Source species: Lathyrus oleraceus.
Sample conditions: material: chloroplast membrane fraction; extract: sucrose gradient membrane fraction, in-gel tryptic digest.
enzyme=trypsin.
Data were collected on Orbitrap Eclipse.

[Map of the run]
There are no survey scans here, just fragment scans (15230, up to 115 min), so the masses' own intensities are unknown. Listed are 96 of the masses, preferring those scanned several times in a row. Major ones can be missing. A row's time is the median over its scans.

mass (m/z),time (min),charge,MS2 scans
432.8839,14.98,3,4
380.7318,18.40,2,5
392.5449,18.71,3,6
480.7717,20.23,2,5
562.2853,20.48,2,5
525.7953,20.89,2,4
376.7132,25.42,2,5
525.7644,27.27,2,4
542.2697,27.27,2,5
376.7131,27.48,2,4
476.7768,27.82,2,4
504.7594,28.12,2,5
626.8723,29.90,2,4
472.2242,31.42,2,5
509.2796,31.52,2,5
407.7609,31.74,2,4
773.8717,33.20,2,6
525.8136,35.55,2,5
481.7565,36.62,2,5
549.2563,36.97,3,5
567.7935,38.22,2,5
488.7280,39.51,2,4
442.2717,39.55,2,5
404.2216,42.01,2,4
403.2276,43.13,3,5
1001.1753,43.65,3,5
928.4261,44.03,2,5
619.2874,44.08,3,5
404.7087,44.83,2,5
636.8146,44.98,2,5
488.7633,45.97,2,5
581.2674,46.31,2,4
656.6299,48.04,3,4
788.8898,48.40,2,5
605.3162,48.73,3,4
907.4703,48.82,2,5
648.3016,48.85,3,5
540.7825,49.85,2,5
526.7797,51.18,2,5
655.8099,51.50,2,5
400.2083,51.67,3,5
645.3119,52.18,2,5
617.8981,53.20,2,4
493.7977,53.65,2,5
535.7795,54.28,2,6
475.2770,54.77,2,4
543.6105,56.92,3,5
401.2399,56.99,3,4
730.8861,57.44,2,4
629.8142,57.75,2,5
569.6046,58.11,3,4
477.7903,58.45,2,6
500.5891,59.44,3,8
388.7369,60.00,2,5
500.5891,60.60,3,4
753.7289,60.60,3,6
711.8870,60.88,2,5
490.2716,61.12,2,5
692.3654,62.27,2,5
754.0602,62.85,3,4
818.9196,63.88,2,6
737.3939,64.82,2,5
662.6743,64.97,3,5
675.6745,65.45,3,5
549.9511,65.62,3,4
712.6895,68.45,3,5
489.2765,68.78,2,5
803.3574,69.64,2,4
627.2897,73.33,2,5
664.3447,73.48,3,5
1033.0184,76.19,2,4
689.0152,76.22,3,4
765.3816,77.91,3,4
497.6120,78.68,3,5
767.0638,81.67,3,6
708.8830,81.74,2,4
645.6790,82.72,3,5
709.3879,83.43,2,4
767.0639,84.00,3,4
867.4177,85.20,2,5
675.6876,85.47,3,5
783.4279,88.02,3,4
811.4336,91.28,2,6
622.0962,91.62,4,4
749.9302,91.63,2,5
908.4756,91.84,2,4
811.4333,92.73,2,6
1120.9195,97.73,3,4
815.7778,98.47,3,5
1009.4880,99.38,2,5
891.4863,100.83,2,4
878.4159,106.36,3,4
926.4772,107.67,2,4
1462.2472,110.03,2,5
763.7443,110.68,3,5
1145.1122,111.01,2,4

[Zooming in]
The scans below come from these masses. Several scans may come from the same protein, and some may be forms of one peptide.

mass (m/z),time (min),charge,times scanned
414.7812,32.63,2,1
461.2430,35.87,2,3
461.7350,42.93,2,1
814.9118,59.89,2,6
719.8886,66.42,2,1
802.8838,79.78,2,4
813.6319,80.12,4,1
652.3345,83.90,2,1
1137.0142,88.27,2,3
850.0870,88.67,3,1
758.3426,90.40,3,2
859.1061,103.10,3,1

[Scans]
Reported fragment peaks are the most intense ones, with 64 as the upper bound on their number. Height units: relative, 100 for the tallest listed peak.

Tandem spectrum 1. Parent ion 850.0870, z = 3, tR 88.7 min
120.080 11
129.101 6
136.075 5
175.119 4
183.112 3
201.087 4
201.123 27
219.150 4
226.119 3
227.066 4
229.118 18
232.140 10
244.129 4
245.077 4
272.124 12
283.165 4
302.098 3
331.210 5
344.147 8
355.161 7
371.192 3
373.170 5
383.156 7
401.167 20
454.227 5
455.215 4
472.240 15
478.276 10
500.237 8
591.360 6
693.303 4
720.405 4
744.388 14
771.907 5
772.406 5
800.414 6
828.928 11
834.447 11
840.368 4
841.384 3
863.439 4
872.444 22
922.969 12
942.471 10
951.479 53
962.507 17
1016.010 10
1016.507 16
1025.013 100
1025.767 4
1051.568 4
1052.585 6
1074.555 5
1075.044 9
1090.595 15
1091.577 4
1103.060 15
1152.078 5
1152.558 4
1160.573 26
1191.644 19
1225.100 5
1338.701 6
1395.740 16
Marked peaks: imm(F) 120.080, y1+ 175.119, a2+ 201.123, internal-ED-H2O 227.066, b2+ 229.118, y2+ 232.140, internal-ED 245.077, internal-DGV 272.124, internal-EDG 302.098, y3+ 331.210, b3+ 344.147, a4+ 373.170, b4-H2O+ 383.156, b4+ 401.167, a5+ 472.240, y4+ 478.276, b5+ 500.237, y5+ 591.360, y6+ 720.405, y13++ 771.907, y13++ isotope 772.406, y14++ 800.414, y15++ 828.928, y7+ 834.447, y16-H2O++ 863.439, y16++ 872.444, y17++ 922.969, y18-H2O++ 942.471, y18++ 951.479, y8+ 962.507, y19-H2O++ 1016.010, y19-NH3++ 1016.507, y19++ 1025.013, y20++ 1074.555, y9+ 1090.595, y21++ 1103.060, y22++ 1160.573, y10+ 1191.644, y23++ 1225.100, y11+ 1338.701, y12+ 1395.740
Candidate sequences:
1. VEDGVFGTSGGFGFTKQNELFVGR [99%]
From: Photosystem II 22 kDa protein, chloroplastic (KIW84_052636, A0A0N7BU01)

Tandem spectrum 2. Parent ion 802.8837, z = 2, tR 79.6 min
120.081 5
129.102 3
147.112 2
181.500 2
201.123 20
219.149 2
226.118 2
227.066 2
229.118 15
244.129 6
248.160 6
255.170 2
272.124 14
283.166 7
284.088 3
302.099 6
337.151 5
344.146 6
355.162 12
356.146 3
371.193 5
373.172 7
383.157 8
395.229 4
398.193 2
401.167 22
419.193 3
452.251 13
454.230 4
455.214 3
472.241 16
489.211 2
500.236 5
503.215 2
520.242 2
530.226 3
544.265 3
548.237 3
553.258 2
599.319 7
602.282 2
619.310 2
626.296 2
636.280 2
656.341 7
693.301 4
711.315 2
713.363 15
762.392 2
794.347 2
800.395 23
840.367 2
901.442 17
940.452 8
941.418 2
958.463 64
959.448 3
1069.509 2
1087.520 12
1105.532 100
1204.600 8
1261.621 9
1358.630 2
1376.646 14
Against scan 1, the neutral mass is about 943.49 Da lighter. The peaks in common include that scan's b2+, b3+, b4+ and b5+. Moved by the same mass: that scan's y9+ to 147.112 (y1+ here), y10+ to 248.160 (y2+ here), y12+ to 452.251 (y4+ here).
Marked peaks: imm(F) 120.081, y1-H2O+ 129.102, y1+ 147.112, a2+ 201.123, b2+ 229.118, y2+ 248.160, internal-DGV 272.124, internal-EDG-H2O 284.088, internal-EDG 302.099, b3+ 344.146, a4+ 373.172, b4-H2O+ 383.157, y3+ 395.229, b4+ 401.167, internal-DGVF 419.193, y4+ 452.251, a5+ 472.241, b5+ 500.236, y11-H2O++ 544.265, y5+ 599.319, y6+ 656.341, y7+ 713.363, y8+ 800.395, y9+ 901.442, y10-H2O+ 940.452, y10+ 958.463, y11-H2O+ 1087.520, y11+ 1105.532, y12+ 1204.600, y13+ 1261.621, y14-H2O+ 1358.630, y14+ 1376.646
Candidate sequences:
1. VEDGVFGTSGGFGFTK [99%]
From: Photosystem II 22 kDa protein, chloroplastic (KIW84_052636, A0A0N7BU01)

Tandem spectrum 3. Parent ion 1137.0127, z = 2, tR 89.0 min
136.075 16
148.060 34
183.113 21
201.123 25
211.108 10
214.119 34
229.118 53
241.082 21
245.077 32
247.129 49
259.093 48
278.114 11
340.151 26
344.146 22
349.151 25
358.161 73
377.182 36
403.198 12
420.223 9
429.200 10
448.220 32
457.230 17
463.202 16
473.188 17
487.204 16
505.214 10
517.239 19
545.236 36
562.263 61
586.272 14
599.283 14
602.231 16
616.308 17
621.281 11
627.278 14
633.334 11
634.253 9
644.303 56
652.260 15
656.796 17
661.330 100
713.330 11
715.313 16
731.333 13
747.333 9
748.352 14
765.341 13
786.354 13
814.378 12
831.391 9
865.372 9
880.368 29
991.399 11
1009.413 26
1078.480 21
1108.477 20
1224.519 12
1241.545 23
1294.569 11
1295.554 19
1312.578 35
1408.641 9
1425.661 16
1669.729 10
Marked peaks: imm(Y) 136.075, y1+ 148.060, b2+ 214.119, y2-H2O+ 229.118, internal-EE-H2O 241.082, internal-DE 245.077, y2+ 247.129, internal-EE 259.093, internal-NY 278.114, internal-DEV 344.146, internal-NYA 349.151, y3-H2O+ 358.161, b3+ 377.182, a4+ 420.223, internal-ALDE 429.200, b4+ 448.220, internal-LDEV 457.230, internal-DEVE 473.188, y4-H2O+ 487.204, y4+ 505.214, b5-NH3+ 545.236, b5+ 562.263, y5-H2O+ 586.272, a6+ 633.334, b6-NH3+ 644.303, b6+ 661.330, y6-H2O+ 715.313, b7-NH3+ 731.333, b10+ 1078.480, b11-NH3+ 1224.519, b11+ 1241.545, b12-H2O+ 1294.569, b12-NH3+ 1295.554, b12+ 1312.578, b13-NH3+ 1408.641, b13+ 1425.661, b15+ 1669.729
Candidate sequences:
1. VNYANVSTN(deam)NYALDEVEEVE [65%]
2. VNYANVSTNN(deam)YALDEVEEVE [30%]
Too few site-determining ions to place the modification firmly.
From: Uncharacterized protein (KIW84_061780, A0A9D4W584)

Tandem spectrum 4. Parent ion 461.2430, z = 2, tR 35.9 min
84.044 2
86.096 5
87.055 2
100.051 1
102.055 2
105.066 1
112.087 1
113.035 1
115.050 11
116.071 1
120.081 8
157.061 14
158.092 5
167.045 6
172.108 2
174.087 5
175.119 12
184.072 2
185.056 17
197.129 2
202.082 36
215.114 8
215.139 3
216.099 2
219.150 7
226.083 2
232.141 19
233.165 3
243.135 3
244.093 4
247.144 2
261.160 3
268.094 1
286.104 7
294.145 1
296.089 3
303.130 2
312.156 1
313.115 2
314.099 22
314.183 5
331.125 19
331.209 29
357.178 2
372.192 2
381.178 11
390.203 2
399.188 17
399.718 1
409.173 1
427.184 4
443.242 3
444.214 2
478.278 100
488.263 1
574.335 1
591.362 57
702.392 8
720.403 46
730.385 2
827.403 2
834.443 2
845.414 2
Marked peaks: imm(E-H2O) 84.044, imm(L/I) 86.096, imm(N) 87.055, imm(E) 102.055, imm(R-NH3) 112.087, imm(F) 120.081, y1-NH3+ 158.092, a2+ 174.087, y1+ 175.119, b2-H2O+ 184.072, b2-NH3+ 185.056, b2+ 202.082, y2-NH3+ 215.114, internal-EL-CO 215.139, internal-NE-CO 216.099, internal-FV-CO 219.150, internal-NE-H2O 226.083, y2+ 232.141, internal-LF-CO 233.165, internal-EL 243.135, internal-NE 244.093, internal-FV 247.144, internal-LF 261.160, a3+ 303.130, b3-H2O+ 313.115, b3-NH3+ 314.099, y3-NH3+ 314.183, b3+ 331.125, y3+ 331.209, internal-NEL 357.178, internal-ELF-H2O 372.192, internal-ELF 390.203, b4-NH3+ 427.184, b4+ 444.214, y4+ 478.278, y5-NH3+ 574.335, y5+ 591.362, y6-H2O+ 702.392, y6+ 720.403, y7+ 834.443
Candidate sequences:
1. SNELFVGR [99%]
From: Photosystem II 22 kDa protein, chloroplastic (KIW84_052636, A0A0N7BU01)

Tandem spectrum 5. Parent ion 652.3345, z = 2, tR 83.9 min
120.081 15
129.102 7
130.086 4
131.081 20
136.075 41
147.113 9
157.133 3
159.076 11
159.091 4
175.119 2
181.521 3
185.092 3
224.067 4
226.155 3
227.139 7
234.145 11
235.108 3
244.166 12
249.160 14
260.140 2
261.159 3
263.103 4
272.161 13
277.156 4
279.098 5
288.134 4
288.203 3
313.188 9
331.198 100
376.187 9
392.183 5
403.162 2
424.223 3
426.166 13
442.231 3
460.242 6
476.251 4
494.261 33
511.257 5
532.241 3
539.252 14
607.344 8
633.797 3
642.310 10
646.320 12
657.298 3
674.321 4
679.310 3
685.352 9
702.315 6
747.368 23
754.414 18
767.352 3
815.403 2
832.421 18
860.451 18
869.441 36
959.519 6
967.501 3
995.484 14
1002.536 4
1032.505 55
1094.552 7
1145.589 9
Marked peaks: imm(F) 120.081, y1-H2O+ 129.102, y1-NH3+ 130.086, a2+ 131.081, imm(Y) 136.075, y1+ 147.113, b2+ 159.076, internal-PS 185.092, y2+ 234.145, internal-DF-CO 235.108, a3+ 244.166, internal-IY-CO 249.160, internal-FL 261.159, internal-DF 263.103, b3+ 272.161, internal-IY 277.156, internal-YD 279.098, y3-H2O+ 313.188, y3+ 331.198, internal-DFL 376.187, internal-IYD 392.183, internal-FLY 424.223, internal-YDF 426.166, y4-H2O+ 476.251, y4+ 494.261, b5-H2O+ 532.241, internal-IYDF 539.252, y5+ 607.344, b6-H2O+ 679.310, y6+ 754.414, y7+ 869.441, y8+ 1032.505, y9+ 1145.589
Candidate sequences:
1. SAIYDFLYPSK [99%]
From: Sec-independent protein translocase protein TATC, chloroplastic (TATC, Q94G17)
Probably mixed in: KAQVEEFYVITWESPK, charge 3, m/z 652.00; its peaks: y4+ 460.242, y5+ 646.320, b6+ 685.352, y6+ 747.368, b7+ 832.421, y7+ 860.451, y8+ 959.519, b8+ 995.484, b9+ 1094.552

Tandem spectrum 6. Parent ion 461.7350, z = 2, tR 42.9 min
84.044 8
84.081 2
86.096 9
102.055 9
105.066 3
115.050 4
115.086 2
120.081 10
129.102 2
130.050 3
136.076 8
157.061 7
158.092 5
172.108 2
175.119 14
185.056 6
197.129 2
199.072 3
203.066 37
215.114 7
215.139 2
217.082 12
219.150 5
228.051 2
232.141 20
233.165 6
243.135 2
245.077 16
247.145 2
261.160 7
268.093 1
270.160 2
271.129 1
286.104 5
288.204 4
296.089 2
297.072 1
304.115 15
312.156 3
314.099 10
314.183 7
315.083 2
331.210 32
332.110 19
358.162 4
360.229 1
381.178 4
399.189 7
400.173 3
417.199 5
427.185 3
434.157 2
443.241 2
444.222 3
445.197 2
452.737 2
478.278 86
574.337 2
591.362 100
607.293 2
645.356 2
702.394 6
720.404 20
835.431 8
Against scan 4, this peptide measures about 0.98 Da heavier. Shared peaks include that scan's y1+, y2+, y3+, y4+, y5+ and y6+. Shifted by that mass: that scan's b2+ to 203.066, b3+ to 332.110, b4+ to 445.197, y7+ to 835.431.
Marked peaks: imm(E-H2O) 84.044, imm(L/I) 86.096, imm(E) 102.055, imm(F) 120.081, y1-NH3+ 158.092, y1+ 175.119, b2-H2O+ 185.056, b2+ 203.066, y2-NH3+ 215.114, internal-EL-CO 215.139, internal-N(deam)E-CO 217.082, internal-FV-CO 219.150, y2+ 232.141, internal-LF-CO 233.165, internal-EL 243.135, internal-N(deam)E 245.077, internal-FV 247.145, internal-LF 261.160, a3+ 304.115, b3-H2O+ 314.099, y3-NH3+ 314.183, b3-NH3+ 315.083, y3+ 331.210, b3+ 332.110, internal-N(deam)EL 358.162, internal-LFV 360.229, a4+ 417.199, b4-H2O+ 427.185, b4+ 445.197, y4+ 478.278, y5-NH3+ 574.337, y5+ 591.362, y6-H2O+ 702.394, y6+ 720.404, y7+ 835.431
Candidate sequences:
1. SN(deam)ELFVGR [99%]
From: Photosystem II 22 kDa protein, chloroplastic (KIW84_052636, A0A0N7BU01)

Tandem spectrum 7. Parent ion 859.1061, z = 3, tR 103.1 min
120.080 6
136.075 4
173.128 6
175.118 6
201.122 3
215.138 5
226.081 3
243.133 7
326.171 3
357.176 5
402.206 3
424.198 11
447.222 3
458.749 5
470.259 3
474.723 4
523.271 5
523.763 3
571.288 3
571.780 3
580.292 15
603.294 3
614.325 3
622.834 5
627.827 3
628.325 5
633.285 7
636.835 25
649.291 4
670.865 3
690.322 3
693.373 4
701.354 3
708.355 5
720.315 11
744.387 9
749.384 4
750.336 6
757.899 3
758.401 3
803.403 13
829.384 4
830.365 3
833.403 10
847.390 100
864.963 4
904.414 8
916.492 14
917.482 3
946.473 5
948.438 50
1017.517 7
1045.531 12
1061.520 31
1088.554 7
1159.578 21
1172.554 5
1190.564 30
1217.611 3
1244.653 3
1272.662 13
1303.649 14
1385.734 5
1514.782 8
Marked peaks: internal-LS-CO 173.128, y1+ 175.118, internal-LS 201.122, internal-IT 215.138, internal-IE 243.133, internal-IEN 357.176, b7++ 402.206, y8++ 424.198, b8++ 458.749, internal-LIEN 470.259, y9++ 474.723, b9++ 523.271, b10-H2O++ 571.288, b10-NH3++ 571.780, b10++ 580.292, b5+ 603.294, b11-H2O++ 627.827, b11-NH3++ 628.325, b11++ 636.835, y6+ 649.291, b6+ 690.322, b12++ 693.373, b13-NH3++ 749.384, y7+ 750.336, b13++ 757.899, b13++ isotope 758.401, b7+ 803.403, y8-H2O+ 829.384, y8-NH3+ 830.365, y8+ 847.390, b15++ 864.963, b8+ 916.492, y9+ 948.438, b9+ 1045.531, y10+ 1061.520, b10+ 1159.578, y11-H2O+ 1172.554, y11+ 1190.564, b11+ 1272.662, y12+ 1303.649, b12+ 1385.734, b13+ 1514.782
Candidate sequences:
1. GREM(ox)LSLIENLLEITPTTNSGDR [99%]
From: 7-hydroxymethyl chlorophyll a reductase, chloroplastic (KIW84_063495, A0A9D4W8Y7)

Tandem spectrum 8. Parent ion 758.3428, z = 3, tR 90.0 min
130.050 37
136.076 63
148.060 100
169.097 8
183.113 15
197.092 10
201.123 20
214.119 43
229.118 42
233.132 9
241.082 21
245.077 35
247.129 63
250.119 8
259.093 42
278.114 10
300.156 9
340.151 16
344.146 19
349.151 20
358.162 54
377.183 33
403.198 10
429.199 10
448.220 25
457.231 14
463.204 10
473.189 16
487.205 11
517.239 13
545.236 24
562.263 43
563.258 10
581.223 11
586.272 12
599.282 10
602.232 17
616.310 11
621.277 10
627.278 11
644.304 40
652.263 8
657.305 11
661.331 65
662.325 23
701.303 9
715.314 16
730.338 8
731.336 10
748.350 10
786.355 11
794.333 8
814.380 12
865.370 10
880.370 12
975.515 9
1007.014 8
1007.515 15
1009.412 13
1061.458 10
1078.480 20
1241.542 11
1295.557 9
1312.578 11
Marked peaks: y1-H2O+ 130.050, imm(Y) 136.076, y1+ 148.060, b2-NH3+ 197.092, b2+ 214.119, y2-H2O+ 229.118, internal-EE-H2O 241.082, internal-DE 245.077, y2+ 247.129, internal-NY-CO 250.119, internal-EE 259.093, internal-NY 278.114, internal-ALD 300.156, internal-DEV 344.146, internal-NYA 349.151, y3-H2O+ 358.162, b3+ 377.183, internal-ALDE 429.199, b4+ 448.220, internal-LDEV 457.231, internal-DEVE 473.189, y4-H2O+ 487.205, b5-NH3+ 545.236, b5+ 562.263, y5-H2O+ 586.272, b6-NH3+ 644.304, b6+ 661.331, y6-H2O+ 715.314, b7-NH3+ 731.336, b10-NH3+ 1061.458, b10+ 1078.480, b11+ 1241.542, b12-NH3+ 1295.557, b12+ 1312.578
Candidate sequences:
1. VNYANVSTNN(deam)YALDEVEEVE [45%]
2. VNYANVSTN(deam)NYALDEVEEVE [45%]
Too few site-determining ions to place the modification firmly.
From: Uncharacterized protein (KIW84_061780, A0A9D4W584)

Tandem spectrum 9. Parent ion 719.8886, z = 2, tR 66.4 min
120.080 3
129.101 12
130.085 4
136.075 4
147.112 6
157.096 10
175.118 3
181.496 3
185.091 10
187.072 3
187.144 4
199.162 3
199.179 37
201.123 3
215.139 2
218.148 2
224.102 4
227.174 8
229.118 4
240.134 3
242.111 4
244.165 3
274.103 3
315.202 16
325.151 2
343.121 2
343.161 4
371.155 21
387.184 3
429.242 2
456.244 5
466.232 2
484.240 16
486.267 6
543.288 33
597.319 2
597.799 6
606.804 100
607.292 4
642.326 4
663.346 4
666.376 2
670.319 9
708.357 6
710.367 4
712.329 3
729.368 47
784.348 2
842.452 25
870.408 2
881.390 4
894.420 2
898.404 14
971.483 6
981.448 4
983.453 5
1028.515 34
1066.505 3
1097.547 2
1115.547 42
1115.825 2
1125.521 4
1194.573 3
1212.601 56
Marked peaks: y1-H2O+ 129.101, y1-NH3+ 130.085, y1+ 147.112, internal-PS-CO 157.096, internal-PS 185.091, internal-GE 187.072, a2+ 199.179, y2-NH3+ 201.123, y2+ 218.148, internal-PSG-H2O 224.102, b2+ 227.174, internal-PSG 242.111, internal-SGE 274.103, y3+ 315.202, internal-PSGE 371.155, internal-SGEL 387.184, y4+ 429.242, internal-PSGEL 484.240, y5+ 486.267, y6+ 543.288, b6+ 597.319, y12-H2O++ 597.799, y12++ 606.804, y13++ 663.346, internal-PSGELW 670.319, y7+ 729.368, y8+ 842.452, y10+ 1028.515, y11+ 1115.547, y12+ 1212.601
Candidate sequences:
1. IIPSGELWGGNPAK [99%]
From: Gamma carbonic anhydrase-like 2 (KIW84_070965, A0A9D4VIZ5)

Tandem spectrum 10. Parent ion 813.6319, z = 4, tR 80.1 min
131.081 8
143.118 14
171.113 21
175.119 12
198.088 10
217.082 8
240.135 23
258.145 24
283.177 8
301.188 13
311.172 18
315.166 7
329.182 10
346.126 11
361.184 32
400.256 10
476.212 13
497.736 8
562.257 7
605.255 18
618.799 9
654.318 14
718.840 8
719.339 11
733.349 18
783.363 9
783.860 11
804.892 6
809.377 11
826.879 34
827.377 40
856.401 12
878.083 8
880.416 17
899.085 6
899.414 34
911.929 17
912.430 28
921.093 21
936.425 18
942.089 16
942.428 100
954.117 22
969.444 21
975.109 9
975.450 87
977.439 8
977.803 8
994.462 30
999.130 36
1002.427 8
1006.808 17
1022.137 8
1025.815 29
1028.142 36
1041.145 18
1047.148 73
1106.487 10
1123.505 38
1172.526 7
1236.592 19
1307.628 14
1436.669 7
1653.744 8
Marked peaks: a2+ 143.118, b2+ 171.113, y1+ 175.119, internal-SE 217.082, b3-H2O+ 240.135, b3+ 258.145, a4+ 301.188, b4-H2O+ 311.172, internal-GSAV 315.166, b4+ 329.182, internal-SEE 346.126, y3+ 361.184, y4+ 476.212, y8++ 497.736, y9++ 562.257, y5+ 605.255, y10++ 618.799, y11++ 654.318, y12++ 718.840, y12++ isotope 719.339, y6+ 733.349, y13++ 783.363, y13++ isotope 783.860, precursor-NH3++++ 809.377, y14++ 826.879, y14++ isotope 827.377, y7+ 880.416, y23+++ 899.085, b17-H2O++ 899.414, y16++ 911.929, y16++ isotope 912.430, y24+++ 942.089, y17++ 969.444, y25+++ 975.109, y8-NH3+ 977.439, y8+ 994.462, y9-NH3+ 1106.487, y9+ 1123.505, y10+ 1236.592, y11+ 1307.628, y12+ 1436.669
Candidate sequences:
1. LGSAVEERPDM(ox)IDGISEEALENFKEDGER [99%]
From: a variant or close relative of Sec-independent protein translocase protein TATC, chloroplastic (TATC, Q94G17)

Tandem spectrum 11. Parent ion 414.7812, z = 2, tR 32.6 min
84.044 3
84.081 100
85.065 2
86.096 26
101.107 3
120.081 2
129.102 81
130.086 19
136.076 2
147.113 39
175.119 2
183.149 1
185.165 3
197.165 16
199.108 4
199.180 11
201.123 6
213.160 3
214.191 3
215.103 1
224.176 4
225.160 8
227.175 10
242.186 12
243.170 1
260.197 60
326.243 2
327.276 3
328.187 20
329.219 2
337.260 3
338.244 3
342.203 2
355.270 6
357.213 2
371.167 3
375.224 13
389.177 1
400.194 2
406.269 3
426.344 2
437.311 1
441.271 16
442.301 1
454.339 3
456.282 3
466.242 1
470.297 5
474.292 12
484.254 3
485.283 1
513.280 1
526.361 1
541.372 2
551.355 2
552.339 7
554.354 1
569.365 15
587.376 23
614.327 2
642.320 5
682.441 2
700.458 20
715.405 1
Marked peaks: imm(K-NH3) 84.081, imm(L/I) 86.096, a1+ 101.107, y1-H2O+ 129.102, y1-NH3+ 130.086, y1+ 147.113, internal-IV-CO 185.165, internal-LI-CO 199.180, internal-IV 213.160, a2+ 214.191, internal-VD 215.103, b2-H2O+ 224.176, b2-NH3+ 225.160, internal-LI 227.175, b2+ 242.186, y2-NH3+ 243.170, y2+ 260.197, internal-LIV 326.243, a3+ 327.276, internal-IVD 328.187, b3-H2O+ 337.260, b3-NH3+ 338.244, b3+ 355.270, y3-H2O+ 357.213, y3+ 375.224, precursor-NH3++ 406.269, a4+ 426.344, b4-NH3+ 437.311, internal-LIVD 441.271, b4+ 454.339, y4-H2O+ 456.282, y4+ 474.292, a5+ 541.372, b5-H2O+ 551.355, b5-NH3+ 552.339, b5+ 569.365, y5+ 587.376, y6+ 700.458
Candidate sequences:
1. KLIVDIK [99%]
From: Protein TRIGALACTOSYLDIACYLGLYCEROL 4, chloroplastic (KIW84_046252, A0A9D5AVA2)

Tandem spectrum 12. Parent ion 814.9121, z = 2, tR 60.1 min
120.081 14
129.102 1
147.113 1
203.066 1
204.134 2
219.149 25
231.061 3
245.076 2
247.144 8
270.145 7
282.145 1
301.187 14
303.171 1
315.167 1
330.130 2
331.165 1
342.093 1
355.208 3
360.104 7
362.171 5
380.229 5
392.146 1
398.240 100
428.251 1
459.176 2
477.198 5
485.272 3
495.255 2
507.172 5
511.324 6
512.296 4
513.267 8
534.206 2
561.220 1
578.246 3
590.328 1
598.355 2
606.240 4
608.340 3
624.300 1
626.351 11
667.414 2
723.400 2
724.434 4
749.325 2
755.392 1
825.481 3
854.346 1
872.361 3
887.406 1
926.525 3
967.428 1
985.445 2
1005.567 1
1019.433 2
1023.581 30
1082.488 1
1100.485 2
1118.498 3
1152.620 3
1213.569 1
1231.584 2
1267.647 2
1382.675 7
Marked peaks: imm(F) 120.081, y1-H2O+ 129.102, y1+ 147.113, internal-DD-CO 203.066, y2+ 204.134, a2+ 219.149, internal-DD 231.061, internal-DE 245.076, b2+ 247.144, y3+ 301.187, internal-TGGV 315.167, internal-VDD 330.130, internal-DDE-H2O 342.093, internal-DDE 360.104, b3+ 362.171, y4-H2O+ 380.229, y4+ 398.240, b4+ 477.198, y5+ 511.324, y11++ 512.296, internal-PTTGGV 513.267, a5+ 578.246, b5+ 606.240, y7+ 667.414, y8+ 724.434, y9+ 825.481, y10+ 926.525, y11-H2O+ 1005.567, b10+ 1019.433, y11+ 1023.581, b11-H2O+ 1100.485, b11+ 1118.498, y12+ 1152.620, b12-H2O+ 1213.569, b12+ 1231.584, y13+ 1267.647, y14+ 1382.675
Candidate sequences:
1. FVDDEPTTGGVIPPGK [99%]
From: Photosystem II 22 kDa protein, chloroplastic (KIW84_052636, A0A0N7BU01)

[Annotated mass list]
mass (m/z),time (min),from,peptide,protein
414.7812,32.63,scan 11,KLIVDIK,"Protein TRIGALACTOSYLDIACYLGLYCEROL 4, chloroplastic (A0A9D5AVA2)"
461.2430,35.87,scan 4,SNELFVGR,"Photosystem II 22 kDa protein, chloroplastic (A0A0N7BU01)"
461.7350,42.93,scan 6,SN(deam)ELFVGR,"Photosystem II 22 kDa protein, chloroplastic (A0A0N7BU01)"
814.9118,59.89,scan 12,FVDDEPTTGGVIPPGK,"Photosystem II 22 kDa protein, chloroplastic (A0A0N7BU01)"
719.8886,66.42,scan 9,IIPSGELWGGNPAK,Gamma carbonic anhydrase-like 2 (A0A9D4VIZ5)
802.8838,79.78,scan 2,VEDGVFGTSGGFGFTK,"Photosystem II 22 kDa protein, chloroplastic (A0A0N7BU01)"
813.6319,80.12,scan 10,LGSAVEERPDM(ox)IDGISEEALENFKEDGER,a variant or close relative of TATC
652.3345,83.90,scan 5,SAIYDFLYPSK,TATC
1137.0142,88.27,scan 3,VNYANVSTN(deam)NYALDEVEEVE (site uncertain),Uncharacterized protein (A0A9D4W584)
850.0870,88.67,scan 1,VEDGVFGTSGGFGFTKQNELFVGR,"Photosystem II 22 kDa protein, chloroplastic (A0A0N7BU01)"
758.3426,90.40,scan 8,VNYANVSTNN(deam)YALDEVEEVE (site uncertain),Uncharacterized protein (A0A9D4W584)
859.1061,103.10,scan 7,GREM(ox)LSLIENLLEITPTTNSGDR,"7-hydroxymethyl chlorophyll a reductase, chloroplastic (A0A9D4W8Y7)"

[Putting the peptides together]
- Scans 1, 2, 4, 6 and 12: 4 peptides of Photosystem II 22 kDa protein, chloroplastic (KIW84_052636, A0A0N7BU01). These scans cover residues 80-103, 163-178 and 198-205 of its 270 residues.
- Scans 5 and 10: 2 peptides of Sec-independent protein translocase protein TATC, chloroplastic (TATC, Q94G17) or of its close relatives.